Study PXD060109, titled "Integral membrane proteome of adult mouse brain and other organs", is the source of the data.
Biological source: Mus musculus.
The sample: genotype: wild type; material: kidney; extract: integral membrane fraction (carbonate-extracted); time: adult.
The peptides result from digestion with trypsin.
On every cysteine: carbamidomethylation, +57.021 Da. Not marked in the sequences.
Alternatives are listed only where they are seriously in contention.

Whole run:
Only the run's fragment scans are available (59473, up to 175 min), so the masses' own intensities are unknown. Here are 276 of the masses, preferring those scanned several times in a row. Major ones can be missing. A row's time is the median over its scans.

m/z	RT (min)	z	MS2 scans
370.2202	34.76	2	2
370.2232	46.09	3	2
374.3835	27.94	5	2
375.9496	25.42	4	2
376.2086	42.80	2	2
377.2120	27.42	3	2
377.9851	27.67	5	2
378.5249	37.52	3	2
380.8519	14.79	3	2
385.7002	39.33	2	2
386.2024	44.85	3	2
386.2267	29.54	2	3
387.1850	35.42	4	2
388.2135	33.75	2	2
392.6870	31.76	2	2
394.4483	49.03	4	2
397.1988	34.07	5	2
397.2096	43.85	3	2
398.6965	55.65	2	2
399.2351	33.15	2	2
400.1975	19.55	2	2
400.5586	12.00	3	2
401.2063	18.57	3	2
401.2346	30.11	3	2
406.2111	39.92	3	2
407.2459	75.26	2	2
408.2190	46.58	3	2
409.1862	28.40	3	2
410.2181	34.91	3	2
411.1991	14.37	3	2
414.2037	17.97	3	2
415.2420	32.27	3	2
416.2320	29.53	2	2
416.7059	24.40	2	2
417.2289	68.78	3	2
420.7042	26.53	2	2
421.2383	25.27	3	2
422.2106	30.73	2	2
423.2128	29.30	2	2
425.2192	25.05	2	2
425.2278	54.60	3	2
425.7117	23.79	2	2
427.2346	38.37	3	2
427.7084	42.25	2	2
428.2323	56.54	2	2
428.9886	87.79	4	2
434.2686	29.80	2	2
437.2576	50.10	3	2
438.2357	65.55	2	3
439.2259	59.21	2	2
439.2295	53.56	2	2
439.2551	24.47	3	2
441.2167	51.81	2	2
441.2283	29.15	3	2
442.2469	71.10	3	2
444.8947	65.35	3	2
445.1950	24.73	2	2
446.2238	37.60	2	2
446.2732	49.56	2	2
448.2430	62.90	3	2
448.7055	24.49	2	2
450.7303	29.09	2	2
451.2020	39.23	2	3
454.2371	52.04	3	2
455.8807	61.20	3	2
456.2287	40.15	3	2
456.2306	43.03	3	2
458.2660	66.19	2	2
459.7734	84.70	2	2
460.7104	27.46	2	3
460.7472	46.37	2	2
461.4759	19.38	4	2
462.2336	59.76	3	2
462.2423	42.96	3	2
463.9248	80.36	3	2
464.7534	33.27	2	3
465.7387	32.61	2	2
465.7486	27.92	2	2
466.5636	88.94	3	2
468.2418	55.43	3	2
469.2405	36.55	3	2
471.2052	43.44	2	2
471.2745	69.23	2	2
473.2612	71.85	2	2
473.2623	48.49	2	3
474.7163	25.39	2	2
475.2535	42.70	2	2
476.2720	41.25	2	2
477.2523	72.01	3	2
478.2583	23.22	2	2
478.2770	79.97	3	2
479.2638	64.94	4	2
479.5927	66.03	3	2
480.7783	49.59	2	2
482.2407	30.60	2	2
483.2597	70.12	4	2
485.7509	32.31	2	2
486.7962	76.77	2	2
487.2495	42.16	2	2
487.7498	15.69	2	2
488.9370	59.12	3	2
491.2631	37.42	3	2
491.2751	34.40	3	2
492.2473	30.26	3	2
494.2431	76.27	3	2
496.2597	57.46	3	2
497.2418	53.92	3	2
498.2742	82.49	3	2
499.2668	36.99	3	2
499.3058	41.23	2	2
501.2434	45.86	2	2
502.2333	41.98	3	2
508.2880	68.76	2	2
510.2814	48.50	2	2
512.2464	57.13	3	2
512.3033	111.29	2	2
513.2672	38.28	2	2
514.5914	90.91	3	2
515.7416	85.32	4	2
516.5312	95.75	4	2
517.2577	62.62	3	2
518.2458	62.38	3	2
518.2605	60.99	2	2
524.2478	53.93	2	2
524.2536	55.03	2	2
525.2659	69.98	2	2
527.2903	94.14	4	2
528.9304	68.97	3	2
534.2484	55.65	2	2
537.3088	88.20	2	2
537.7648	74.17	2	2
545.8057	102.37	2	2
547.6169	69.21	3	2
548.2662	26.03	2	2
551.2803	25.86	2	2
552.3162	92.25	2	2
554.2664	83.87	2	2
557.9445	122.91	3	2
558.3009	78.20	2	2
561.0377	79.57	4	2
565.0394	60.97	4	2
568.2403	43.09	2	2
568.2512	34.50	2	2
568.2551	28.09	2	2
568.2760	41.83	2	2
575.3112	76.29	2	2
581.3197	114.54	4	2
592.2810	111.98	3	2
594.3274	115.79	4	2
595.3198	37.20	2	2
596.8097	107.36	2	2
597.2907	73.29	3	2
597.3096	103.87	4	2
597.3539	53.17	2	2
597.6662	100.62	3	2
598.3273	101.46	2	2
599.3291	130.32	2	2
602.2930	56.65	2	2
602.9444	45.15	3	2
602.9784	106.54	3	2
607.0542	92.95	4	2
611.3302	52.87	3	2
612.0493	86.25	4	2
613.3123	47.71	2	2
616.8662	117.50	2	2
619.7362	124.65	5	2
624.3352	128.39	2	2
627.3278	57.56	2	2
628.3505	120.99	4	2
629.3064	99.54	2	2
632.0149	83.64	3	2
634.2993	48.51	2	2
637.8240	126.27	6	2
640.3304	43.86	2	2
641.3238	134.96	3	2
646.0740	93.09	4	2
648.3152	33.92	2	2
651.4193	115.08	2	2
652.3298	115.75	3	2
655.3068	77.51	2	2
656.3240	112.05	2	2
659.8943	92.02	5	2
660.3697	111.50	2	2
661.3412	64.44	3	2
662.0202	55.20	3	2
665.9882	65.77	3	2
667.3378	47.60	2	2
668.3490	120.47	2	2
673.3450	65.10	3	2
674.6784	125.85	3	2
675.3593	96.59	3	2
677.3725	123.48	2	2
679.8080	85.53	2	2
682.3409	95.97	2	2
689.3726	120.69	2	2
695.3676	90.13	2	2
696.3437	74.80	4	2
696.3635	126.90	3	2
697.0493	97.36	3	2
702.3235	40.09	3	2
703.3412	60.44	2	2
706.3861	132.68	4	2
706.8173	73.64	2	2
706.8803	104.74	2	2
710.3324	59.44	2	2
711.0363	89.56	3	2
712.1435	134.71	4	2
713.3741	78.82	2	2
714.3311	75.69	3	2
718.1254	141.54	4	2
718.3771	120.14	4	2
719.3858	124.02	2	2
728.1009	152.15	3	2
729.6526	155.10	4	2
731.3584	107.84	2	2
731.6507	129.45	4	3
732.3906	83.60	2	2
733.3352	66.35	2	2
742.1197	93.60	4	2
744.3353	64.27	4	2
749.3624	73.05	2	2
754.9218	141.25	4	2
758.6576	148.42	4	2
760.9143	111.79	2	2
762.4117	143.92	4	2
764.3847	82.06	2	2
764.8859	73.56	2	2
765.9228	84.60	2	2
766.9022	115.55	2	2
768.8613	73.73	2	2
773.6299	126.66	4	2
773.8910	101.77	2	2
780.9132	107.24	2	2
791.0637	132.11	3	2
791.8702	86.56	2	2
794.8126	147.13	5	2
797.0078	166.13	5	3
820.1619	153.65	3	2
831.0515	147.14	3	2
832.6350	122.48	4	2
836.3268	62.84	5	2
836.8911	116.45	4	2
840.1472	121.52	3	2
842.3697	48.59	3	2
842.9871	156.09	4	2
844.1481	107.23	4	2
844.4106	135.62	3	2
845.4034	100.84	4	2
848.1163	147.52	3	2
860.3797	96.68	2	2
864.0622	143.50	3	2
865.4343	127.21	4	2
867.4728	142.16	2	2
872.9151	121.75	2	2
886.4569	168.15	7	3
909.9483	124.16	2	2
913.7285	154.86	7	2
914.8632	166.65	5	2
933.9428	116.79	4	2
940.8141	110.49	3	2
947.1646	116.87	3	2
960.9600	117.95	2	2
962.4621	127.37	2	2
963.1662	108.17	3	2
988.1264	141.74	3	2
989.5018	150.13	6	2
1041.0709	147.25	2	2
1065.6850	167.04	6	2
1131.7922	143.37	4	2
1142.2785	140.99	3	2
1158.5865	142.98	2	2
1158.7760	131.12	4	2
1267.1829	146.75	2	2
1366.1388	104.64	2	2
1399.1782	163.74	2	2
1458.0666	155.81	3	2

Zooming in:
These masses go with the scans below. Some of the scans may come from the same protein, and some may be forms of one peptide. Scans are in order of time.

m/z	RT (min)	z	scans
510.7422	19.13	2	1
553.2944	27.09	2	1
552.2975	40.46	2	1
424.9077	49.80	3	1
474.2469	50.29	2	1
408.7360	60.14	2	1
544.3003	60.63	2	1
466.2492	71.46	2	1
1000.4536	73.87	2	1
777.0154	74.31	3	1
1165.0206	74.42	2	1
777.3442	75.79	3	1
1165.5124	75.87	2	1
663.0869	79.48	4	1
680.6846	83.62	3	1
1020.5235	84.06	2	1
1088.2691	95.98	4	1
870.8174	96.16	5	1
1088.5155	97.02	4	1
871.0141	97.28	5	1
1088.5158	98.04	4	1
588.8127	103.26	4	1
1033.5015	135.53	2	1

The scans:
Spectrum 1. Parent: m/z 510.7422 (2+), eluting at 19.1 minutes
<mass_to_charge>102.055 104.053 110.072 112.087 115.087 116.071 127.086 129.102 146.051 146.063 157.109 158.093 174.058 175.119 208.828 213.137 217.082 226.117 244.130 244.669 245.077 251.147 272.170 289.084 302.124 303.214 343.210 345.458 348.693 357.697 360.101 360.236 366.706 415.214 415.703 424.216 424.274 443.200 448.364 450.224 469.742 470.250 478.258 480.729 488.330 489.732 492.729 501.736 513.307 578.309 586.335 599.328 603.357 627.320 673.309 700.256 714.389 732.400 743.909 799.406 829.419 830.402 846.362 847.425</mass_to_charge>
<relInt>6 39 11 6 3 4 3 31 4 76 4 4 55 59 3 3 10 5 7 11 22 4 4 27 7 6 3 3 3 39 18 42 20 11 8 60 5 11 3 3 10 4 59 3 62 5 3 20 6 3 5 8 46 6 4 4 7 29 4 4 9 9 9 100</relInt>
Annotation:
* 175.12 = y1 +R
* 303.21 = y2 +K
* 360.24 = y3 +G
* 488.33 = y4 +K
* 244.67 = y4^2+
* 603.36 = y5 +D
* 732.40 = y6 +E
* 366.71 = y6^2+
* 847.43 = y7 +D
* 424.22 = y7^2+
* 174.06 = b1 +[+42.0106]-M
* 289.08 = b2 +D
* 846.36 = b7
* 157.11 = y1-H2O
* 158.09 = y1-NH3
* 343.21 = y3-NH3
* 586.34 = y5-NH3
* 714.39 = y6-H2O
* 357.70 = y6-H2O^2+
* 829.42 = y7-H2O
* 830.40 = y7-NH3
* 415.21 = y7-H2O^2+
* 415.70 = y7-NH3^2+
* 700.26 = b6-H2O
* 146.06 = a1
* 501.74 = p-H2O^2+
* 217.08 = int. DE-CO
* 244.13 = int. DK
* 245.08 = int. DE
* 360.10 = int. DED
* 102.06 = imm(E)
* 104.05 = imm(M)
* 112.09 = imm(R-NH3)
Likeliest peptide: [+42.0106]-MDEDKGKR, confident
From: Amino acid transporter heavy chain SLC3A1 (Slc3a1, Q91WV7)

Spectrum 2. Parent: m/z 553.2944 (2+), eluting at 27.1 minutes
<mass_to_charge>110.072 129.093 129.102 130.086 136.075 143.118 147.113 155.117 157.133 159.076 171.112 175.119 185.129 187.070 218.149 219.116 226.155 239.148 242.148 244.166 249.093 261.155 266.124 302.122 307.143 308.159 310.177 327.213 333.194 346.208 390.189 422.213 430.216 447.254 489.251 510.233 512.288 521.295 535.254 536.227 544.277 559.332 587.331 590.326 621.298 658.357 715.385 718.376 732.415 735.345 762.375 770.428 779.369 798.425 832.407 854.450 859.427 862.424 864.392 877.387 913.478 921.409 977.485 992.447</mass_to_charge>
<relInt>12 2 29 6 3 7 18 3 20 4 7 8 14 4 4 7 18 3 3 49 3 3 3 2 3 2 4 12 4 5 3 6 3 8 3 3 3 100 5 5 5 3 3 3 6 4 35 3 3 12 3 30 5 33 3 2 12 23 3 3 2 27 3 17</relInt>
Annotation:
* 147.11 = y1 +K
* 244.17 = y2 +P
* 779.37 = y7
* 390.19 = y7^2+
* 171.11 = b2 +AV
* 327.21 = b3 +R
* 587.33 = b5 +PY
* 658.36 = b6 +A
* 715.39 = b7 +G
* 862.42 = b8 +M[+15.9949]
* 129.10 = y1-H2O
* 130.09 = y1-NH3
* 226.16 = y2-H2O
* 798.43 = b8-CH4SO
* 143.12 = a2
* 559.33 = a5
* 521.30 = p-CH4SO^2+
* 136.08 = imm(Y)
Likeliest peptide: AVRPYAGM[+15.9949]PK, confident
From: Amino acid transporter heavy chain SLC3A1 (Slc3a1, Q91WV7)

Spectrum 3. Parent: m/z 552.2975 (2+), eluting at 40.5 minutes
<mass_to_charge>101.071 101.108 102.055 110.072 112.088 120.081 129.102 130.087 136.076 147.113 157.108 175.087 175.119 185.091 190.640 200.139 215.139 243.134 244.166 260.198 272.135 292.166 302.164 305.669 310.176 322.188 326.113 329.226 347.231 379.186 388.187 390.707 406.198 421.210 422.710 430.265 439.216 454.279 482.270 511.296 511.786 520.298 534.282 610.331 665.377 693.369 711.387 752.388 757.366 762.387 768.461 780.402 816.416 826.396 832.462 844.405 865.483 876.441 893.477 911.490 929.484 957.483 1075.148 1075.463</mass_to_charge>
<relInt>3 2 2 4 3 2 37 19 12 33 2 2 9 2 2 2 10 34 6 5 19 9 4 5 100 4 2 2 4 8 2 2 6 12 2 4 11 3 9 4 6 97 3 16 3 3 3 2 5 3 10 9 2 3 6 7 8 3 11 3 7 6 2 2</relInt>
Annotation:
* 147.11 = y1 +K
* 260.20 = y2 +L
* 347.23 = y3 +S
* 832.46 = y7
* 272.14 = b2 +RD
* 482.27 = b4 +PI
* 610.33 = b5 +Q
* 305.67 = b5^2+
* 757.37 = b6 +M[+15.9949]
* 379.19 = b6^2+
* 844.41 = b7 +S
* 957.48 = b8 +L
* 129.10 = y1-H2O
* 130.09 = y1-NH3
* 430.27 = y4-CH4SO
* 768.46 = y7-CH4SO
* 929.48 = y8-H2O
* 693.37 = b6-CH4SO
* 780.40 = b7-CH4SO
* 826.40 = b7-H2O
* 454.28 = a4
* 520.30 = p-CH4SO^2+
* 101.07 = imm(Q)
* 101.11 = imm(K)
* 112.09 = imm(R-NH3)
Likeliest peptide: RDPIQM[+15.9949]SLK, confident
From: Amino acid transporter heavy chain SLC3A1 (Slc3a1, Q91WV7)

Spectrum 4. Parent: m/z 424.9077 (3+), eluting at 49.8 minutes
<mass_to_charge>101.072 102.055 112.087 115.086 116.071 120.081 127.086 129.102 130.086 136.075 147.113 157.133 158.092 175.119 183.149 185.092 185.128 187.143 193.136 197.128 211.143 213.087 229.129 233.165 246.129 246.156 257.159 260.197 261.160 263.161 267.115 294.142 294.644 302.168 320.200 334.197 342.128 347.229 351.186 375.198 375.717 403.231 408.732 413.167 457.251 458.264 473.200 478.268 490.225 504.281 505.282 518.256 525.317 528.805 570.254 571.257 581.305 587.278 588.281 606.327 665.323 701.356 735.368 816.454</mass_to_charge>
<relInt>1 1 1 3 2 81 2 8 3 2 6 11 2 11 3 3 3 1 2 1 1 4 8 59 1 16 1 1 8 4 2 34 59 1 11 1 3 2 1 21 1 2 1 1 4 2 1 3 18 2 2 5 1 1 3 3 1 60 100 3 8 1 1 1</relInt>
Against scan 3, the neutral mass is about 169.12 Da heavier. The peaks in common include that scan's y1, y2 and y3.
Annotation:
* 147.11 = y1 +K
* 260.20 = y2 +L
* 347.23 = y3 +S
* 478.27 = y4 +M
* 606.33 = y5 +Q
* 408.73 = y7^2+ +PI
* 457.25 = b4
* 229.13 = b4^2+
* 334.20 = b6^2+ +PI
* 129.10 = y1-H2O
* 130.09 = y1-NH3
* 101.07 = imm(Q)
* 112.09 = imm(R-NH3)
Likeliest peptide: GKRDPIQMSLK, probable
From: Amino acid transporter heavy chain SLC3A1 (Slc3a1, Q91WV7)

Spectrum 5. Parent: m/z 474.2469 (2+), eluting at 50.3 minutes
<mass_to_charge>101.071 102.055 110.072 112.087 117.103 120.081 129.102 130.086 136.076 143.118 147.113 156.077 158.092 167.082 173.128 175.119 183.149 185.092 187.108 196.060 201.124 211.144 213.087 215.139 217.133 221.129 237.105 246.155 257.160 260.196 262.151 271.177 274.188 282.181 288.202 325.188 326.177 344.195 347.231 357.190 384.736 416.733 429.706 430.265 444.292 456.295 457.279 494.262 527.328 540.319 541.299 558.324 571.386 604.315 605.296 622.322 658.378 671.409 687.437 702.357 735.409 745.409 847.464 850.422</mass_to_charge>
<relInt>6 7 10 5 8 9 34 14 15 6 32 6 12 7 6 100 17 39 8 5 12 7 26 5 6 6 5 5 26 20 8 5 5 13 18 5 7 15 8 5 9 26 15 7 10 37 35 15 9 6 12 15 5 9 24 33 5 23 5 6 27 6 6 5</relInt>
Against scan 3, the neutral mass is about 156.10 Da lighter. The peaks in common include scan 3's y1, y2 and y3.
Annotation:
* 147.11 = y1 +K
* 260.20 = y2 +L
* 347.23 = y3 +S
* 494.26 = y4 +M[+15.9949]
* 622.32 = y5 +Q
* 735.41 = y6 +I
* 416.73 = y7^2+ +P
* 213.09 = b2 +DP
* 129.10 = y1-H2O
* 130.09 = y1-NH3
* 430.27 = y4-CH4SO
* 558.32 = y5-CH4SO
* 604.32 = y5-H2O
* 605.30 = y5-NH3
* 671.41 = y6-CH4SO
* 384.74 = y7-CH4SO^2+
* 185.09 = a2
* 101.07 = imm(Q)
Likeliest peptide: DPIQM[+15.9949]SLK, confident
From: Amino acid transporter heavy chain SLC3A1 (Slc3a1, Q91WV7)

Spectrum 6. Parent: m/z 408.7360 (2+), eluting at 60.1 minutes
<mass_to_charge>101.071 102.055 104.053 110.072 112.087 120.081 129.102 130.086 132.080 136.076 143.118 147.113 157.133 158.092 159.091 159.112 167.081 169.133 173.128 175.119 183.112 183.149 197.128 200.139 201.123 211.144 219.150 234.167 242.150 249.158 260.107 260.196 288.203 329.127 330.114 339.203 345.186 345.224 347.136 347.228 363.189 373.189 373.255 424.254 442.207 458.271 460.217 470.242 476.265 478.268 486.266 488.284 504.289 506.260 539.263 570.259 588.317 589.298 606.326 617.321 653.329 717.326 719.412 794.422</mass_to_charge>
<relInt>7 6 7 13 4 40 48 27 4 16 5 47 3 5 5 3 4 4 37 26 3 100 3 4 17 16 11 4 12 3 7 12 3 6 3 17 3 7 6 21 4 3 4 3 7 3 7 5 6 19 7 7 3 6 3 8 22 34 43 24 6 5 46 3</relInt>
Compared with scan 4, the neutral mass is about 456.24 Da lighter. Recurring here: that scan's y1, y2, y3, y4 and y5.
Annotation:
* 147.11 = y1 +K
* 260.20 = y2 +L
* 347.23 = y3 +S
* 478.27 = y4 +M
* 606.33 = y5 +Q
* 719.41 = y6 +I
* 211.14 = b2 +PI
* 339.20 = b3 +Q
* 470.24 = b4 +M
* 129.10 = y1-H2O
* 130.09 = y1-NH3
* 588.32 = y5-H2O
* 589.30 = y5-NH3
* 539.26 = b5-H2O
* 653.33 = b6-NH3
* 183.15 = a2
* 173.13 = int. SL-CO
* 183.11 = int. SL-H2O
* 201.12 = int. SL
* 242.15 = int. IQ
* 260.11 = int. QM
* 329.13 = int. QMS-H2O
* 347.14 = int. QMS
* 373.19 = int. IQM
* 101.07 = imm(Q)
* 104.05 = imm(M)
Likeliest peptide: PIQMSLK, confident
From: Amino acid transporter heavy chain SLC3A1 (Slc3a1, Q91WV7)

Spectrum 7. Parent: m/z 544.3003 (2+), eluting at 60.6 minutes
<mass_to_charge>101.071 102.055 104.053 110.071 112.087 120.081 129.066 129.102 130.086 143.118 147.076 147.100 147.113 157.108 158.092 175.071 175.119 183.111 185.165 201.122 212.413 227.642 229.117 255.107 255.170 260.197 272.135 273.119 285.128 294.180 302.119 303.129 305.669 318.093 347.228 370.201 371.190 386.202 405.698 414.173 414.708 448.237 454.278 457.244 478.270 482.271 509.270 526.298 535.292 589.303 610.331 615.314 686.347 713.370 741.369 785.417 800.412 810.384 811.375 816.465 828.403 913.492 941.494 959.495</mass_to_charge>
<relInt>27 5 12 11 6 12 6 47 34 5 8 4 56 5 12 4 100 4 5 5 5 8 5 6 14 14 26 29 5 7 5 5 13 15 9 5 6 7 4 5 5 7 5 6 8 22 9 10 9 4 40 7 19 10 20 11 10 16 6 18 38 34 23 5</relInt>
Relative to scan 3, the neutral mass is about 15.99 Da lighter. The peaks in common include scan 3's b2, b4, b5, b5^2+, y1, y2 and y3. Shifted by that mass, divided by the ion's charge: that scan's b6 to 741.37, b6^2+ to 371.19, b7 to 828.40, b8 to 941.49, y7 to 816.47.
Annotation:
* 147.11 = y1 +K
* 260.20 = y2 +L
* 347.23 = y3 +S
* 478.27 = y4 +M
* 816.47 = y7 +PIQ
* 272.14 = b2 +RD
* 482.27 = b4 +PI
* 610.33 = b5 +Q
* 305.67 = b5^2+
* 741.37 = b6 +M
* 371.19 = b6^2+
* 828.40 = b7 +S
* 414.71 = b7^2+
* 941.49 = b8 +L
* 129.10 = y1-H2O
* 130.09 = y1-NH3
* 589.30 = y5-NH3
* 457.24 = y8-H2O^2+
* 255.11 = b2-NH3
* 811.38 = b7-NH3
* 405.70 = b7-H2O^2+
* 454.28 = a4
* 800.41 = a7
* 913.49 = a8
* 535.29 = p-H2O^2+
* 183.11 = int. SL-H2O
* 201.12 = int. SL
* 101.07 = imm(Q)
* 104.05 = imm(M)
* 112.09 = imm(R-NH3)
Likeliest peptide: RDPIQMSLK, confident
From: Amino acid transporter heavy chain SLC3A1 (Slc3a1, Q91WV7)

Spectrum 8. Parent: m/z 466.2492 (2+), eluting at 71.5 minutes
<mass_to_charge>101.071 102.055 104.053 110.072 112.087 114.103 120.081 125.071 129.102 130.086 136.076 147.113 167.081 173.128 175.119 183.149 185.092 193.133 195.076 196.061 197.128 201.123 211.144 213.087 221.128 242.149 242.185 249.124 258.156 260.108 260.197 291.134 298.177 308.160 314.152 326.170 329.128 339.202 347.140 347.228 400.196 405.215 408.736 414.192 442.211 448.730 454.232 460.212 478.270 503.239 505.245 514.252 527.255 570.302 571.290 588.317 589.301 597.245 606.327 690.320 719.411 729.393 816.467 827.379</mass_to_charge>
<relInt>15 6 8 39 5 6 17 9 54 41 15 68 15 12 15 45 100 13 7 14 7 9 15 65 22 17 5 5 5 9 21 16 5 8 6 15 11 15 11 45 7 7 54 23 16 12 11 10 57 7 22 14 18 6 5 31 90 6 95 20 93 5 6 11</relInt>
Compared with scan 5, the neutral mass is about 16.00 Da lighter. The peaks in common include that scan's b2, y1, y2 and y3. Moved by the same mass, divided by the ion's charge: that scan's y4 to 478.27, y5 to 606.33, y6 to 719.41, y7^2+ to 408.74.
Annotation:
* 147.11 = y1 +K
* 260.20 = y2 +L
* 347.23 = y3 +S
* 478.27 = y4 +M
* 606.33 = y5 +Q
* 719.41 = y6 +I
* 816.47 = y7 +P
* 408.74 = y7^2+
* 213.09 = b2 +DP
* 326.17 = b3 +I
* 454.23 = b4 +Q
* 129.10 = y1-H2O
* 130.09 = y1-NH3
* 242.19 = y2-H2O
* 588.32 = y5-H2O
* 589.30 = y5-NH3
* 195.08 = b2-H2O
* 308.16 = b3-H2O
* 185.09 = a2
* 298.18 = a3
* 173.13 = int. SL-CO
* 183.15 = int. PI-CO
* 201.12 = int. SL
* 211.14 = int. PI
* 242.15 = int. IQ
* 260.11 = int. QM
* 329.13 = int. QMS-H2O
* 339.20 = int. PIQ
* 347.14 = int. QMS
* 101.07 = imm(Q)
* 104.05 = imm(M)
Likeliest peptide: DPIQMSLK, confident
From: Amino acid transporter heavy chain SLC3A1 (Slc3a1, Q91WV7)

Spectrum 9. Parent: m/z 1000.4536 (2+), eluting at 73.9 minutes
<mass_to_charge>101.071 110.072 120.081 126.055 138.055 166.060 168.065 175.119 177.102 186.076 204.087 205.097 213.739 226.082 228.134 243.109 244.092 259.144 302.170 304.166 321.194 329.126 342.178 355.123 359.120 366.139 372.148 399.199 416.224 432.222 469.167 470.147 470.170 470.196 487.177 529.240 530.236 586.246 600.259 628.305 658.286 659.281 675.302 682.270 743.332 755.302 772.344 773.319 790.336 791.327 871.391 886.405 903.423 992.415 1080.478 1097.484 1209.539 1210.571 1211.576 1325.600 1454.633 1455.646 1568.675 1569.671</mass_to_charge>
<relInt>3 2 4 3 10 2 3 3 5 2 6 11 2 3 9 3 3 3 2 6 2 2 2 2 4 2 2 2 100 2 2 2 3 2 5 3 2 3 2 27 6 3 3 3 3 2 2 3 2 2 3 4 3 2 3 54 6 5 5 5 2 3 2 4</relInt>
Annotation:
* 175.12 = y1 +R
* 416.22 = y4 +PGS
* 628.31 = y6 +PD
* 743.33 = y7 +D
* 871.39 = y8 +Q
* 1097.48 = y10 +PE
* 1210.57 = y11 +I
* 1325.60 = y12 +D
* 1454.63 = y13 +E
* 1568.68 = y14 +N
* 205.10 = b2 +GF
* 304.17 = b3 +V
* 432.22 = b4 +Q
* 675.30 = b6 +NE
* 790.34 = b7 +D
* 903.42 = b8 +I
* 399.20 = y4-NH3
* 529.24 = b5-NH3
* 658.29 = b6-NH3
* 773.32 = b7-NH3
* 177.10 = a2
* 226.08 = int. NE-H2O
* 228.13 = int. VQ
* 243.11 = int. QN
* 244.09 = int. NE
* 342.18 = int. VQN
* 359.12 = int. NED
* 372.15 = int. QNE
* 487.18 = int. QNED
* 682.27 = int. PEQDPD
* 101.07 = imm(Q)
* 120.08 = imm(F)
* 1211.58 = y11 isotope
* 1455.65 = y13 isotope
Likeliest peptide: GFVQNEDIPEQDPDPGSR, confident
From: Amino acid transporter heavy chain SLC3A1 (Slc3a1, Q91WV7)

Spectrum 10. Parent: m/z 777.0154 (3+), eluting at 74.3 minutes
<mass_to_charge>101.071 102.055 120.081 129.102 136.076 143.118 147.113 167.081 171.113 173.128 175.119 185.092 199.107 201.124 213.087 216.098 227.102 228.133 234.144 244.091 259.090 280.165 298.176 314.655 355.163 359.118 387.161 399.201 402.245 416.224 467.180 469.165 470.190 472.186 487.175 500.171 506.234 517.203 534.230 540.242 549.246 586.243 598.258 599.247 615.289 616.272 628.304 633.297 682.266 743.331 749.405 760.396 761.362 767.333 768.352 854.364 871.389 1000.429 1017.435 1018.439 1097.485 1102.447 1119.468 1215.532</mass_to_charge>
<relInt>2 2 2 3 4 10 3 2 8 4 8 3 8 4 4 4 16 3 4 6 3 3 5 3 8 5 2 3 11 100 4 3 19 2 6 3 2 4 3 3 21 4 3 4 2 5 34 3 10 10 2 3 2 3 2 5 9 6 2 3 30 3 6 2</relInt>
Against scan 9, the neutral mass is about 329.13 Da heavier. Shared peaks include scan 9's y1, y4, y6, y7, y8 and y10. Shifted by that mass: scan 9's b2 to 534.23 (b5 here), b3 to 633.30 (b6 here), b4 to 761.36 (b7 here), b7 to 1119.47 (b10 here).
Annotation:
* 175.12 = y1 +R
* 416.22 = y4 +PGS
* 628.30 = y6 +PD
* 314.66 = y6^2+
* 743.33 = y7 +D
* 871.39 = y8 +Q
* 1000.43 = y9 +E
* 1097.49 = y10 +P
* 549.25 = y10^2+
* 216.10 = b2 +TN
* 387.16 = b4 +NG
* 534.23 = b5 +F
* 633.30 = b6 +V
* 761.36 = b7 +Q
* 1119.47 = b10 +NED
* 399.20 = y4-NH3
* 854.36 = y8-NH3
* 540.24 = y10-H2O^2+
* 517.20 = b5-NH3
* 615.29 = b6-H2O
* 616.27 = b6-NH3
* 1102.45 = b10-NH3
* 1215.53 = b11-NH3
* 506.23 = a5
* 185.09 = int. DP-CO
* 199.11 = int. PE-CO
* 213.09 = int. DP
* 227.10 = int. PE
* 228.13 = int. VQ
* 244.09 = int. NE
* 355.16 = int. PEQ
* 359.12 = int. NED
* 470.19 = int. PEQD
* 487.18 = int. QNED
* 682.27 = int. PEQDPD
* 101.07 = imm(Q)
* 102.06 = imm(E)
* 120.08 = imm(F)
Likeliest peptide: TNNGFVQNEDIPEQDPDPGSR, confident
From: Amino acid transporter heavy chain SLC3A1 (Slc3a1, Q91WV7)

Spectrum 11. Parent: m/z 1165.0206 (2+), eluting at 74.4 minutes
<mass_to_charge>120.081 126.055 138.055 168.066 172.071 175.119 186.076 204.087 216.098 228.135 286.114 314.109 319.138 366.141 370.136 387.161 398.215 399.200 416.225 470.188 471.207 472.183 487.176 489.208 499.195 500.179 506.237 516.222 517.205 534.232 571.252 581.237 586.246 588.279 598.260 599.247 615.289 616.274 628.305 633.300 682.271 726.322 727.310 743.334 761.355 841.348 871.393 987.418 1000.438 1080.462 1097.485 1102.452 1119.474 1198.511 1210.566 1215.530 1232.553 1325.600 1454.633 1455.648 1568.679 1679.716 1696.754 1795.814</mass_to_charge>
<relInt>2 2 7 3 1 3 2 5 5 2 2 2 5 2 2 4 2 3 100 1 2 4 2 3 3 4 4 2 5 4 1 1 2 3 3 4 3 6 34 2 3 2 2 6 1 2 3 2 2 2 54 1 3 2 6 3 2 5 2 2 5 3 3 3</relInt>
Same neutral mass as scan 10, at another charge and at about the same time. Recurring here: scan 10's b10, y1, y4, y6, y7, y8, y9 and y10.
Annotation:
* 175.12 = y1 +R
* 416.23 = y4 +PGS
* 628.31 = y6 +PD
* 743.33 = y7 +D
* 871.39 = y8 +Q
* 1000.44 = y9 +E
* 1097.49 = y10 +P
* 1210.57 = y11 +I
* 1325.60 = y12 +D
* 1454.63 = y13 +E
* 1568.68 = y14 +N
* 1696.75 = y15 +Q
* 1795.81 = y16 +V
* 216.10 = b2 +TN
* 387.16 = b4 +NG
* 534.23 = b5 +F
* 633.30 = b6 +V
* 761.36 = b7 +Q
* 1119.47 = b10 +NED
* 1232.55 = b11 +I
* 398.22 = y4-H2O
* 399.20 = y4-NH3
* 1080.46 = y10-NH3
* 1679.72 = y15-NH3
* 370.14 = b4-NH3
* 516.22 = b5-H2O
* 517.21 = b5-NH3
* 615.29 = b6-H2O
* 616.27 = b6-NH3
* 987.42 = b9-NH3
* 1102.45 = b10-NH3
* 1215.53 = b11-NH3
* 506.24 = a5
* 172.07 = int. NG
* 228.14 = int. VQ
* 286.11 = int. NNG
* 319.14 = int. NGF
* 470.19 = int. PEQD
* 487.18 = int. QNED
* 682.27 = int. PEQDPD
* 120.08 = imm(F)
* 1455.65 = y13 isotope
Likeliest peptide: TNNGFVQNEDIPEQDPDPGSR, confident
From: Amino acid transporter heavy chain SLC3A1 (Slc3a1, Q91WV7)

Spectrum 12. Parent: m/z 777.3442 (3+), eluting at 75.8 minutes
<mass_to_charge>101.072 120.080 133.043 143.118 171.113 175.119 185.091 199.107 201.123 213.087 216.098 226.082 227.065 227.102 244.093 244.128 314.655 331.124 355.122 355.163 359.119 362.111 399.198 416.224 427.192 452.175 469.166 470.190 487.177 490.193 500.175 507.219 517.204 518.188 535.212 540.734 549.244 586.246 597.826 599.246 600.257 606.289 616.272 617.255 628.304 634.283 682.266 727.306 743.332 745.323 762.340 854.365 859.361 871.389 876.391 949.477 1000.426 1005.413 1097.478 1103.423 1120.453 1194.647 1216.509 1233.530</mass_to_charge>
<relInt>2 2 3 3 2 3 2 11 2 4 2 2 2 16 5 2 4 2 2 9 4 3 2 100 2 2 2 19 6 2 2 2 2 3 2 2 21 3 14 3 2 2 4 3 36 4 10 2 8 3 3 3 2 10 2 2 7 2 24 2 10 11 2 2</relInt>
Against scan 11, this peptide measures about 0.98 Da heavier. Shared peaks include that scan's b2, y1, y4, y6, y7, y8, y9 and y10. Shifted by that mass: scan 11's b5 to 535.21, b6 to 634.28, b7 to 762.34, b10 to 1120.45, b11 to 1233.53.
Annotation:
* 175.12 = y1 +R
* 416.22 = y4 +PGS
* 628.30 = y6 +PD
* 314.66 = y6^2+
* 743.33 = y7 +D
* 871.39 = y8 +Q
* 1000.43 = y9 +E
* 1097.48 = y10 +P
* 549.24 = y10^2+
* 216.10 = b2 +TN
* 331.12 = b3 +N[+0.9840]
* 535.21 = b5 +GF
* 634.28 = b6 +V
* 762.34 = b7 +Q
* 876.39 = b8 +N
* 1005.41 = b9 +E
* 1120.45 = b10 +D
* 1233.53 = b11 +I
* 399.20 = y4-NH3
* 854.37 = y8-NH3
* 427.19 = y8-H2O^2+
* 540.73 = y10-NH3^2+
* 517.20 = b5-H2O
* 518.19 = b5-NH3
* 616.27 = b6-H2O
* 617.26 = b6-NH3
* 745.32 = b7-NH3
* 859.36 = b8-NH3
* 1103.42 = b10-NH3
* 1216.51 = b11-NH3
* 507.22 = a5
* 606.29 = a6
* 185.09 = int. DP-CO
* 199.11 = int. PE-CO
* 213.09 = int. DP
* 226.08 = int. NE-H2O
* 227.10 = int. PE
* 244.09 = int. NE
* 355.16 = int. PEQ
* 359.12 = int. NED
* 470.19 = int. PEQD
* 487.18 = int. QNED
* 682.27 = int. PEQDPD
* 101.07 = imm(Q)
* 120.08 = imm(F)
Likeliest peptide: TNN[+0.9840]GFVQNEDIPEQDPDPGSR, probable
From: Amino acid transporter heavy chain SLC3A1 (Slc3a1, Q91WV7)

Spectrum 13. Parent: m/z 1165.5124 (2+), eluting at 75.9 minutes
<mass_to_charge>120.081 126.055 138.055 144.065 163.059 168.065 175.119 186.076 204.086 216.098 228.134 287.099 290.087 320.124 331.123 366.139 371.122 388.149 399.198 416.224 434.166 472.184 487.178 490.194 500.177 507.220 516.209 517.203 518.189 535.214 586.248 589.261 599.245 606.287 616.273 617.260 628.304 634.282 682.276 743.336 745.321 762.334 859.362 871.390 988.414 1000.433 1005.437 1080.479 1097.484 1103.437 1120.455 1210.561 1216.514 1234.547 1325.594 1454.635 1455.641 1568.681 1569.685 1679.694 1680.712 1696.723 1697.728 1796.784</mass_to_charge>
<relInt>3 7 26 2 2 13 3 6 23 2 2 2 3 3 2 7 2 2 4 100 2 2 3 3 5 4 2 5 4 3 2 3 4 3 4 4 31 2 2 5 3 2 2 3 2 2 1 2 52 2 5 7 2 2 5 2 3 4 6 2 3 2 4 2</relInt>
The same neutral mass as scan 12, at another charge and at about the same time. The peaks in common include that scan's b10, y1, y4, y6, y7, y8, y9 and y10.
Annotation:
* 175.12 = y1 +R
* 416.22 = y4 +PGS
* 628.30 = y6 +PD
* 743.34 = y7 +D
* 871.39 = y8 +Q
* 1000.43 = y9 +E
* 1097.48 = y10 +P
* 1210.56 = y11 +I
* 1325.59 = y12 +D
* 1454.64 = y13 +E
* 1568.68 = y14 +N
* 1696.72 = y15 +Q
* 216.10 = b2 +TN
* 331.12 = b3 +N[+0.9840]
* 388.15 = b4 +G
* 535.21 = b5 +F
* 634.28 = b6 +V
* 762.33 = b7 +Q
* 1005.44 = b9 +NE
* 1120.46 = b10 +D
* 399.20 = y4-NH3
* 1679.69 = y15-NH3
* 371.12 = b4-NH3
* 517.20 = b5-H2O
* 518.19 = b5-NH3
* 616.27 = b6-H2O
* 617.26 = b6-NH3
* 745.32 = b7-NH3
* 859.36 = b8-NH3
* 1103.44 = b10-NH3
* 1216.51 = b11-NH3
* 1569.69 = b14-H2O
* 507.22 = a5
* 606.29 = a6
* 228.13 = int. VQ
* 287.10 = int. NN[+0.9840]G
* 320.12 = int. N[+0.9840]GF
* 434.17 = int. NN[+0.9840]GF
* 487.18 = int. QNED
* 120.08 = imm(F)
* 1455.64 = y13 isotope
* 1680.71 = y15-NH3 isotope
* 1697.73 = y15 isotope
Likeliest peptide: TNN[+0.9840]GFVQNEDIPEQDPDPGSR, probable
From: Amino acid transporter heavy chain SLC3A1 (Slc3a1, Q91WV7)

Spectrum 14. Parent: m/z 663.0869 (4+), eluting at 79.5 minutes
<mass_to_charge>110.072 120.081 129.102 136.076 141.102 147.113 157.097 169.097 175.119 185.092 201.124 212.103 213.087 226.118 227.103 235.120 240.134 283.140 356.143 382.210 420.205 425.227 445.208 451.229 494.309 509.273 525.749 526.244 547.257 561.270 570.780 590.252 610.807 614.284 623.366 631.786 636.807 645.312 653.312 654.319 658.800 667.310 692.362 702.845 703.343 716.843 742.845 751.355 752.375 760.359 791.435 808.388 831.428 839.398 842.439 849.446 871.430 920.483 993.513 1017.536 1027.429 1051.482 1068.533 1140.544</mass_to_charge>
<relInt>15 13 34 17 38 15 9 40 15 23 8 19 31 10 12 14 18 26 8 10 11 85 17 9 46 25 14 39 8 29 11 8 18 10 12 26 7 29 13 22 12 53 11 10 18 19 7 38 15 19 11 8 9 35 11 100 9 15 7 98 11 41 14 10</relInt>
Annotation:
* 147.11 = y1 +K
* 494.31 = y4 +PHL
* 849.45 = y7 +PEE
* 425.23 = y7^2+
* 920.48 = y8 +A
* 1017.54 = y9 +P
* 509.27 = y9^2+
* 213.09 = b2 +PD
* 1051.48 = b10
* 526.24 = b10^2+
* 631.79 = b12^2+ +PN
* 667.31 = b13^2+ +A
* 716.84 = b14^2+ +V
* 760.36 = b15^2+ +S
* 129.10 = y1-H2O
* 831.43 = y7-H2O
* 658.80 = b13-NH3^2+
* 751.36 = b15-H2O^2+
* 808.39 = b16-NH3^2+
* 185.09 = a2
* 141.10 = int. PA-CO
* 169.10 = int. PA
* 201.12 = int. SI
* 212.10 = int. PN
* 226.12 = int. PQ
* 227.10 = int. PE
* 235.12 = int. PH
* 283.14 = int. PNA
* 356.14 = int. PEE
* 382.21 = int. PNAV
* 590.25 = int. PEEPH
* 703.34 = int. PEEPHL
* 110.07 = imm(H)
Likeliest peptide: PDPGSRDTPQPNAVSIPAPEEPHLK, probable
From: Amino acid transporter heavy chain SLC3A1 (Slc3a1, Q91WV7)

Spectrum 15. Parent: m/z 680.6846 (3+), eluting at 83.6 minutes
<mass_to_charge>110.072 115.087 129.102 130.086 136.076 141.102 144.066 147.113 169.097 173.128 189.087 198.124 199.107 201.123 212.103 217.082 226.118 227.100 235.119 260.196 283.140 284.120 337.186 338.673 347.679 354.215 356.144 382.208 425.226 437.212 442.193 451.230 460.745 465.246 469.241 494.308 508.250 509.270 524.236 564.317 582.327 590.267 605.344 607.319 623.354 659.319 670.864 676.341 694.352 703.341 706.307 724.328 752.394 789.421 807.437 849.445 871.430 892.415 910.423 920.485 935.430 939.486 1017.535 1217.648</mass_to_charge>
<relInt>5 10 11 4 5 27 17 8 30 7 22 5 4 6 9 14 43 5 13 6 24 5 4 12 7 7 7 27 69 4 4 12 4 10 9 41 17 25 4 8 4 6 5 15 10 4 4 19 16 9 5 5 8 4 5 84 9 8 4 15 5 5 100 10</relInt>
Compared with scan 14, this peptide measures about 609.29 Da lighter. Recurring here: that scan's y1, y4, y7, y7^2+, y8, y9 and y9^2+. Moved by the same mass: that scan's b10 to 442.19 (b4 here).
Annotation:
* 147.11 = y1 +K
* 260.20 = y2 +L
* 494.31 = y4 +PH
* 623.35 = y5 +E
* 752.39 = y6 +E
* 849.45 = y7 +P
* 425.23 = y7^2+
* 920.49 = y8 +A
* 460.75 = y8^2+
* 1017.54 = y9 +P
* 509.27 = y9^2+
* 1217.65 = y11 +SI
* 217.08 = b2 +DT
* 442.19 = b4 +PQ
* 724.33 = b7 +PNA
* 910.42 = b9 +VS
* 129.10 = y1-H2O
* 130.09 = y1-NH3
* 605.34 = y5-H2O
* 892.42 = b9-H2O
* 189.09 = a2
* 141.10 = int. PA-CO
* 169.10 = int. PA
* 173.13 = int. SI-CO
* 198.12 = int. PQ-CO
* 199.11 = int. TP
* 201.12 = int. SI
* 212.10 = int. PN
* 226.12 = int. PQ
* 227.10 = int. PE
* 235.12 = int. PH
* 283.14 = int. PNA
* 356.14 = int. PEE
* 382.21 = int. PNAV
* 437.21 = int. PQPN
* 469.24 = int. PNAVS
* 508.25 = int. PQPNA
* 524.24 = int. PAPEE
* 582.33 = int. PNAVSI
* 607.32 = int. PQPNAV
* 703.34 = int. PEEPHL
* 110.07 = imm(H)
Likeliest peptide: DTPQPNAVSIPAPEEPHLK, confident
From: Amino acid transporter heavy chain SLC3A1 (Slc3a1, Q91WV7)

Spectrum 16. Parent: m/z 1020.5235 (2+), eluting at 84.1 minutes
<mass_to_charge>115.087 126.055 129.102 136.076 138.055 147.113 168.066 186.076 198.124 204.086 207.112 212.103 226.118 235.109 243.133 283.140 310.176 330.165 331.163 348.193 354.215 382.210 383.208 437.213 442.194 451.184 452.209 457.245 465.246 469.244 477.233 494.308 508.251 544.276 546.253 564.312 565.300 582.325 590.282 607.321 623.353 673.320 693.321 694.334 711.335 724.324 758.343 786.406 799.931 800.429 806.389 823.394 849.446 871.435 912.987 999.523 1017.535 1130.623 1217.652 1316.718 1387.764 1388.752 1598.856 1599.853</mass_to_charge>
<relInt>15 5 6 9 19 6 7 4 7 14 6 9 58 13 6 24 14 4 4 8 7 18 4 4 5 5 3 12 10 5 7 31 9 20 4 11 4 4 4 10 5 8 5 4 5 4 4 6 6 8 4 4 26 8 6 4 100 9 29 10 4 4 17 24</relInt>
Same neutral mass as scan 15, at another charge and at about the same time. Shared peaks include scan 15's b4, b7, y1, y4, y5, y7, y9 and y11.
Annotation:
* 147.11 = y1 +K
* 494.31 = y4 +PHL
* 623.35 = y5 +E
* 849.45 = y7 +PE
* 1017.54 = y9 +PA
* 1130.62 = y10 +I
* 1217.65 = y11 +S
* 1316.72 = y12 +V
* 1387.76 = y13 +A
* 1598.86 = y15 +PN
* 799.93 = y15^2+
* 442.19 = b4
* 724.32 = b7 +PNA
* 823.39 = b8 +V
* 129.10 = y1-H2O
* 999.52 = y9-H2O
* 283.14 = int. PNA
* 382.21 = int. PNAV
* 437.21 = int. PQPN
* 508.25 = int. PQPNA
* 582.33 = int. PNAVSI
* 607.32 = int. PQPNAV
* 800.43 = y15^2+ isotope
* 1599.85 = y15 isotope
Likeliest peptide: DTPQPNAVSIPAPEEPHLK, confident
From: Amino acid transporter heavy chain SLC3A1 (Slc3a1, Q91WV7)

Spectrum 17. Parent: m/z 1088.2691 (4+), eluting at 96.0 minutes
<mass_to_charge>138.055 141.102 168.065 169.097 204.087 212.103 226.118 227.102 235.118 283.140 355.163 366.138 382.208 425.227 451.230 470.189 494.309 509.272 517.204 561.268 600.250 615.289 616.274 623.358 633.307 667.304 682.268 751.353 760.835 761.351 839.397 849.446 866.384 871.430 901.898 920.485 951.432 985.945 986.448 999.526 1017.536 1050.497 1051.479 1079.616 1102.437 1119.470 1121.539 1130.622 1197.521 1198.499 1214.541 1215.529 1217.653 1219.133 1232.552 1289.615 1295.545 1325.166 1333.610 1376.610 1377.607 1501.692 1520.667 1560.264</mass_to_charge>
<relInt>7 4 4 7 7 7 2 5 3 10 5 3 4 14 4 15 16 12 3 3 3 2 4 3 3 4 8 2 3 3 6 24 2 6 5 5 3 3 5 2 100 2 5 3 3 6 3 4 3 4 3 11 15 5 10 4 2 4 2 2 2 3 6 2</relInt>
Relative to scan 14, the neutral mass is about 1700.73 Da heavier. Recurring here: that scan's y4, y7, y7^2+, y8, y9 and y9^2+. Moved by the same mass, divided by the ion's charge: scan 14's b10^2+ to 1376.61 (b25^2+ here).
Annotation:
* 494.31 = y4
* 849.45 = y7 +PEE
* 425.23 = y7^2+
* 920.49 = y8 +A
* 1017.54 = y9 +P
* 509.27 = y9^2+
* 1130.62 = y10 +I
* 1217.65 = y11 +S
* 1219.13 = y23^2+
* 1325.17 = y25^2+ +PD
* 761.35 = b7
* 1119.47 = b10 +NED
* 1232.55 = b11 +I
* 1376.61 = b25^2+
* 999.53 = y9-H2O
* 517.20 = b5-NH3
* 615.29 = b6-H2O
* 616.27 = b6-NH3
* 1102.44 = b10-NH3
* 1214.54 = b11-H2O
* 1215.53 = b11-NH3
* 141.10 = int. PA-CO
* 169.10 = int. PA
* 212.10 = int. PN
* 226.12 = int. PQ
* 227.10 = int. PE
* 235.12 = int. PH
* 283.14 = int. PNA
* 355.16 = int. PEQ
* 382.21 = int. PNAV
* 470.19 = int. PEQD
* 682.27 = int. PEQDPD
Likeliest peptide: TNNGFVQNEDIPEQDPDPGSRDTPQPNAVSIPAPEEPHLK, probable
From: Amino acid transporter heavy chain SLC3A1 (Slc3a1, Q91WV7)

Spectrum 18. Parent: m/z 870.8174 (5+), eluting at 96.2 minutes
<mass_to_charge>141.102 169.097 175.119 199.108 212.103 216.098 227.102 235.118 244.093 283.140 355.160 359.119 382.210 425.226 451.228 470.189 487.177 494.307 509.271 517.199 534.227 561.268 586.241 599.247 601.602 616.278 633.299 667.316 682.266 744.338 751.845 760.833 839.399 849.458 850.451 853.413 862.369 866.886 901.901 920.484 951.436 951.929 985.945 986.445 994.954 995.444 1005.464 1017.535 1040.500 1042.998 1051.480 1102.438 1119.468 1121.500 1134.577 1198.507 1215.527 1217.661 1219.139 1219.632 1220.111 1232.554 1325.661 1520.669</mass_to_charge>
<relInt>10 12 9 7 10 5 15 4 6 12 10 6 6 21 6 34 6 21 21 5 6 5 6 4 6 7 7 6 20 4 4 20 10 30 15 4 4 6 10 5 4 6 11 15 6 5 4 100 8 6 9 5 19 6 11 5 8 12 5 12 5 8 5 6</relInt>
The same neutral mass as scan 17, at another charge and at about the same time. The peaks in common include that scan's b10, b11, y4, y7^2+, y8, y9, y9^2+ and y11.
Annotation:
* 494.31 = y4
* 425.23 = y7^2+ +PEE
* 920.48 = y8 +A
* 1017.54 = y9 +P
* 509.27 = y9^2+
* 1217.66 = y11 +SI
* 216.10 = b2 +TN
* 534.23 = b5 +NGF
* 633.30 = b6 +V
* 1119.47 = b10
* 1232.55 = b11 +I
* 517.20 = b5-NH3
* 616.28 = b6-NH3
* 1102.44 = b10-NH3
* 1215.53 = b11-NH3
* 141.10 = int. PA-CO
* 169.10 = int. PA
* 199.11 = int. TP
* 212.10 = int. PN
* 227.10 = int. PE
* 235.12 = int. PH
* 244.09 = int. NE
* 283.14 = int. PNA
* 355.16 = int. PEQ
* 359.12 = int. NED
* 382.21 = int. PNAV
* 470.19 = int. PEQD
* 487.18 = int. QNED
* 682.27 = int. PEQDPD
Likeliest peptide: TNNGFVQNEDIPEQDPDPGSRDTPQPNAVSIPAPEEPHLK, probable
From: Amino acid transporter heavy chain SLC3A1 (Slc3a1, Q91WV7)

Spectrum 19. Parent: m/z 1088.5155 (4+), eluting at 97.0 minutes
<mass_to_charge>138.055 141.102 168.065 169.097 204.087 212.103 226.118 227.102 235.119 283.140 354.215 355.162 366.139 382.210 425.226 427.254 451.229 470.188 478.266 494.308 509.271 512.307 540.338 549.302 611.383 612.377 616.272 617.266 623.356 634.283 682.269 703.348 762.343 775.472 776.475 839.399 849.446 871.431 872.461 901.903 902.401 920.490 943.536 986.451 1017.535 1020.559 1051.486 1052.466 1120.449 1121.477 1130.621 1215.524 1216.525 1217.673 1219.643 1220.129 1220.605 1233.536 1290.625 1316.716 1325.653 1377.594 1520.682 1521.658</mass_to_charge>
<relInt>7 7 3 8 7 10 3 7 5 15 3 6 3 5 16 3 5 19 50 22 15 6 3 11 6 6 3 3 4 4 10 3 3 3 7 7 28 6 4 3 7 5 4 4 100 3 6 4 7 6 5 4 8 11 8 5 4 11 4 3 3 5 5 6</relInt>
Compared with scan 18, the neutral mass is about 0.98 Da heavier. The peaks in common include that scan's y4, y7^2+, y8, y9 and y9^2+. Shifted by that mass: that scan's b6 to 634.28, b10 to 1120.45, b11 to 1233.54.
Annotation:
* 494.31 = y4
* 623.36 = y5 +E
* 849.45 = y7 +PE
* 425.23 = y7^2+
* 920.49 = y8 +A
* 1017.54 = y9 +P
* 509.27 = y9^2+
* 1130.62 = y10 +I
* 1316.72 = y12 +VS
* 634.28 = b6
* 762.34 = b7 +Q
* 1120.45 = b10 +NED
* 1233.54 = b11 +I
* 616.27 = b6-H2O
* 1215.52 = b11-H2O
* 141.10 = int. PA-CO
* 169.10 = int. PA
* 212.10 = int. PN
* 226.12 = int. PQ
* 227.10 = int. PE
* 235.12 = int. PH
* 283.14 = int. PNA
* 355.16 = int. PEQ
* 382.21 = int. PNAV
* 470.19 = int. PEQD
* 682.27 = int. PEQDPD
Likeliest peptide: TNN[+0.9840]GFVQNEDIPEQDPDPGSRDTPQPNAVSIPAPEEPHLK, likely / TN[+0.9840]NGFVQNEDIPEQDPDPGSRDTPQPNAVSIPAPEEPHLK, unlikely
From: Amino acid transporter heavy chain SLC3A1 (Slc3a1, Q91WV7)

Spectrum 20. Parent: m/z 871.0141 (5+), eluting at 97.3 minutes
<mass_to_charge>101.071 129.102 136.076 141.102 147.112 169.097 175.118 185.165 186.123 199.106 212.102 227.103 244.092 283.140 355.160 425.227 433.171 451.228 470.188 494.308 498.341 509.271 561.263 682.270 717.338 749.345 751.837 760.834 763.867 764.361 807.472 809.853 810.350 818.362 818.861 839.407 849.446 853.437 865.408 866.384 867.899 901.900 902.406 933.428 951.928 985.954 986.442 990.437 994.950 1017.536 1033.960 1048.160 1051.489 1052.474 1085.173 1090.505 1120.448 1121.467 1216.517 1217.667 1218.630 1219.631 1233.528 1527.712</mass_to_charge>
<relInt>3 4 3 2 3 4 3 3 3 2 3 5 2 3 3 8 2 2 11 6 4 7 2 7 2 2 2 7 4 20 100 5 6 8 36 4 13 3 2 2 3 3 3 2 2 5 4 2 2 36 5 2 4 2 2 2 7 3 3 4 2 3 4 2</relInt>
Annotation:
* 147.11 = y1 +K
* 494.31 = y4 +PHL
* 849.45 = y7 +PEE
* 425.23 = y7^2+
* 1017.54 = y9 +PA
* 509.27 = y9^2+
* 1120.45 = b10
* 1233.53 = b11 +I
* 129.10 = y1-H2O
* 1216.52 = b11-NH3
* 283.14 = int. PNA
* 355.16 = int. PEQ
* 470.19 = int. PEQD
* 682.27 = int. PEQDPD
* 101.07 = imm(Q)
Likeliest peptide: TNN[+0.9840]GFVQNEDIPEQDPDPGSRDTPQPNAVSIPAPEEPHLK, unlikely / TN[+0.9840]NGFVQNEDIPEQDPDPGSRDTPQPNAVSIPAPEEPHLK, unlikely / TNNGFVQN[+0.9840]EDIPEQDPDPGSRDTPQPNAVSIPAPEEPHLK, unlikely
From: Amino acid transporter heavy chain SLC3A1 (Slc3a1, Q91WV7), if the peptide is right

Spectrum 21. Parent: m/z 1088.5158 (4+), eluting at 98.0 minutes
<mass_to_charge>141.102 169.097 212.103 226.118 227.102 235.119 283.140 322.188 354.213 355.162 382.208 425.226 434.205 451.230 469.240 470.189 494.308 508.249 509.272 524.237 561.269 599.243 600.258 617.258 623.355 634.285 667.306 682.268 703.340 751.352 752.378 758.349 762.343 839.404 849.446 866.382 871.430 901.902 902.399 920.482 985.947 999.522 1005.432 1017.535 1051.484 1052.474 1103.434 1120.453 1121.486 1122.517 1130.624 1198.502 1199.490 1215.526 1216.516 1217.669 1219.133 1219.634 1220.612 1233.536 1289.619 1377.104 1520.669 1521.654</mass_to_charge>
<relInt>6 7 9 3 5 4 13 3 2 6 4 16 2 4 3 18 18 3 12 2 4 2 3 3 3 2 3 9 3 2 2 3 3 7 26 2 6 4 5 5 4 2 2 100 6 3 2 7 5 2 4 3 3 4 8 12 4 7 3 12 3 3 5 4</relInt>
Compared with scan 18, the neutral mass is about 0.98 Da heavier. The peaks in common include that scan's y4, y7^2+, y8, y9, y9^2+ and y11. Shifted by that mass: that scan's b6 to 634.29, b10 to 1120.45, b11 to 1233.54.
Annotation:
* 494.31 = y4
* 623.36 = y5 +E
* 849.45 = y7 +PE
* 425.23 = y7^2+
* 920.48 = y8 +A
* 1017.54 = y9 +P
* 509.27 = y9^2+
* 1130.62 = y10 +I
* 1217.67 = y11 +S
* 1219.13 = y23^2+
* 634.29 = b6
* 762.34 = b7 +Q
* 1005.43 = b9 +NE
* 1120.45 = b10 +D
* 1233.54 = b11 +I
* 1377.10 = b25^2+
* 999.52 = y9-H2O
* 617.26 = b6-NH3
* 1103.43 = b10-NH3
* 1215.53 = b11-H2O
* 1216.52 = b11-NH3
* 141.10 = int. PA-CO
* 169.10 = int. PA
* 212.10 = int. PN
* 226.12 = int. PQ
* 227.10 = int. PE
* 235.12 = int. PH
* 283.14 = int. PNA
* 355.16 = int. PEQ
* 382.21 = int. PNAV
* 469.24 = int. PNAVS
* 470.19 = int. PEQD
* 508.25 = int. PQPNA
* 524.24 = int. PAPEE
* 682.27 = int. PEQDPD
* 703.34 = int. PEEPHL
* 1219.63 = y23^2+ isotope
Likeliest peptide: TNN[+0.9840]GFVQNEDIPEQDPDPGSRDTPQPNAVSIPAPEEPHLK, likely / TN[+0.9840]NGFVQNEDIPEQDPDPGSRDTPQPNAVSIPAPEEPHLK, unlikely
From: Amino acid transporter heavy chain SLC3A1 (Slc3a1, Q91WV7)

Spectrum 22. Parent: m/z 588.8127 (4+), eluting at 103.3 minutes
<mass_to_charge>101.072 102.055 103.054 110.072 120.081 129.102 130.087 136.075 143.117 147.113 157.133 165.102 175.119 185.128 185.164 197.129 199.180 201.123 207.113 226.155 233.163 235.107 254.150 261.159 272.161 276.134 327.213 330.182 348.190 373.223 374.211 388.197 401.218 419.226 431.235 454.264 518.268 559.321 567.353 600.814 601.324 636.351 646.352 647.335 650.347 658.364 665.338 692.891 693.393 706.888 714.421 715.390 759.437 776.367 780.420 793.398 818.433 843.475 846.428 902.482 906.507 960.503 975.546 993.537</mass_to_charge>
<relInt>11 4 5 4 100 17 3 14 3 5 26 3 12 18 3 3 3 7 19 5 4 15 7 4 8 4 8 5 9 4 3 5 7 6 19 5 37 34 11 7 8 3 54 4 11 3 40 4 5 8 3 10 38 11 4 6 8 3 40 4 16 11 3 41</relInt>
Relative to scan 2, the neutral mass is about 1246.65 Da heavier. Shared peaks include scan 2's b3, b6 and b7.
Annotation:
* 175.12 = y1 +R
* 374.21 = y3 +QA
* 431.24 = y4 +G
* 518.27 = y5 +S
* 665.34 = y6 +F
* 793.40 = y7 +Q
* 327.21 = b3 +AVR
* 658.36 = b6 +PYA
* 715.39 = b7 +G
* 846.43 = b8 +M
* 600.81 = b11^2+ +PKE
* 650.35 = b12^2+ +V
* 706.89 = b13^2+ +L
* 780.42 = b14^2+ +F
* 647.34 = y6-H2O
* 776.37 = y7-NH3
* 388.20 = y7-H2O^2+
* 143.12 = a2
* 818.43 = a8
* 207.11 = int. YA-CO
* 226.16 = int. PK
* 233.16 = int. LF-CO
* 235.11 = int. YA
* 261.16 = int. LF
* 276.13 = int. FQ
* 454.26 = int. PKEV
* 567.35 = int. PKEVL
* 714.42 = int. PKEVLF
* 101.07 = imm(Q)
* 102.06 = imm(E)
* 120.08 = imm(F)
* 136.08 = imm(Y)
Likeliest peptide: AVRPYAGMPKEVLFQFSGQAR, confident
From: Amino acid transporter heavy chain SLC3A1 (Slc3a1, Q91WV7)
Probably mixed in: ALSFLSPSLSR, charge 2, m/z 589.33; its peaks: b2 185.13, b3 272.16, b4 419.23, y5 559.32, y6 646.35, y7 759.44, y8 906.51, y9 993.54

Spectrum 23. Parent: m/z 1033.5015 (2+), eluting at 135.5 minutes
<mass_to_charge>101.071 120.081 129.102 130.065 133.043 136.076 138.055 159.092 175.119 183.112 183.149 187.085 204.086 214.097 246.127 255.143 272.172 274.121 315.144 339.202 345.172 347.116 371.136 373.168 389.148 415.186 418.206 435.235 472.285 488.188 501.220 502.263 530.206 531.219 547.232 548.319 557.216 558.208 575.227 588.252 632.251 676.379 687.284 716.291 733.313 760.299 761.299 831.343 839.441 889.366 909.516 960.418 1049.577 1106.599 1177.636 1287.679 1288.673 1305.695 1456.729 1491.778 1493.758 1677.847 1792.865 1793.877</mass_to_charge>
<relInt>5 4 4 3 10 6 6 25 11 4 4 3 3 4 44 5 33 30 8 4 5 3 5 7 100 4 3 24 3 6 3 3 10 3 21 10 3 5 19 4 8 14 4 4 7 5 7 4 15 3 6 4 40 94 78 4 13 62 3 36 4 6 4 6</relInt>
Annotation:
* 175.12 = y1 +R
* 272.17 = y2 +P
* 435.24 = y3 +Y
* 548.32 = y4 +I
* 676.38 = y5 +Q
* 839.44 = y6 +Y
* 1049.58 = y8 +PI
* 1106.60 = y9 +G
* 1177.64 = y10 +A
* 1305.70 = y11 +Q
* 1491.78 = y12 +W
* 1677.85 = y13 +W
* 1792.87 = y14 +D
* 274.12 = b2 +CL
* 389.15 = b3 +D
* 575.23 = b4 +W
* 889.37 = b6 +WQ
* 255.14 = y2-NH3
* 418.21 = y3-NH3
* 1288.67 = y11-NH3
* 371.14 = b3-H2O
* 557.22 = b4-H2O
* 133.04 = a1
* 246.13 = a2
* 547.23 = a4
* 315.14 = int. WQ
* 339.20 = int. AGPI
* 345.17 = int. WW-CO
* 373.17 = int. WW
* 502.26 = int. PIYQ
* 101.07 = imm(Q)
* 136.08 = imm(Y)
* 159.09 = imm(W)
* 1793.88 = y14 isotope
Likeliest peptide: CLDWWQAGPIYQIYPR, confident
From: Amino acid transporter heavy chain SLC3A1 (Slc3a1, Q91WV7)

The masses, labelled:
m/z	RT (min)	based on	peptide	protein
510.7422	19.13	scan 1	[+42.0106]-MDEDKGKR	Slc3a1
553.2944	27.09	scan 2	AVRPYAGM[+15.9949]PK	Slc3a1
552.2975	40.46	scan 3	RDPIQM[+15.9949]SLK	Slc3a1
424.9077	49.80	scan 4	GKRDPIQMSLK	Slc3a1
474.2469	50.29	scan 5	DPIQM[+15.9949]SLK	Slc3a1
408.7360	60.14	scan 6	PIQMSLK	Slc3a1
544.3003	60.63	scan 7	RDPIQMSLK	Slc3a1
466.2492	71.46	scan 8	DPIQMSLK	Slc3a1
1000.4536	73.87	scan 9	GFVQNEDIPEQDPDPGSR	Slc3a1
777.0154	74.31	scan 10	TNNGFVQNEDIPEQDPDPGSR	Slc3a1
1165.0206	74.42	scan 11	TNNGFVQNEDIPEQDPDPGSR	Slc3a1
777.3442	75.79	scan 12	TNN[+0.9840]GFVQNEDIPEQDPDPGSR	Slc3a1
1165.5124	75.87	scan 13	TNN[+0.9840]GFVQNEDIPEQDPDPGSR	Slc3a1
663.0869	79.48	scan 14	PDPGSRDTPQPNAVSIPAPEEPHLK	Slc3a1
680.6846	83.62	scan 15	DTPQPNAVSIPAPEEPHLK	Slc3a1
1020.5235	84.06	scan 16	DTPQPNAVSIPAPEEPHLK	Slc3a1
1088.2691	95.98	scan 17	TNNGFVQNEDIPEQDPDPGSRDTPQPNAVSIPAPEEPHLK	Slc3a1
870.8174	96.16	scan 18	TNNGFVQNEDIPEQDPDPGSRDTPQPNAVSIPAPEEPHLK	Slc3a1
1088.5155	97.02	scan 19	TNN[+0.9840]GFVQNEDIPEQDPDPGSRDTPQPNAVSIPAPEEPHLK (site uncertain)	Slc3a1
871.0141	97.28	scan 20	TNN[+0.9840]GFVQNEDIPEQDPDPGSRDTPQPNAVSIPAPEEPHLK (only a guess)	Slc3a1, if the peptide is right
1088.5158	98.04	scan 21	TNN[+0.9840]GFVQNEDIPEQDPDPGSRDTPQPNAVSIPAPEEPHLK (site uncertain)	Slc3a1
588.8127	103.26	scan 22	AVRPYAGMPKEVLFQFSGQAR	Slc3a1
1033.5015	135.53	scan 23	CLDWWQAGPIYQIYPR	Slc3a1

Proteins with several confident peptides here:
- Scans 1, 2, 3, 4, 5, 6, 7, 8, 9, 10, 11, 12, 13, 14, 15, 16, 17, 18, 19, 21, 22 and 23: 13 peptides of Amino acid transporter heavy chain SLC3A1 (Slc3a1, Q91WV7). These scans cover residues 1-16, 20-80 and 113-128 of its 685 residues. Scan 20 may belong here too.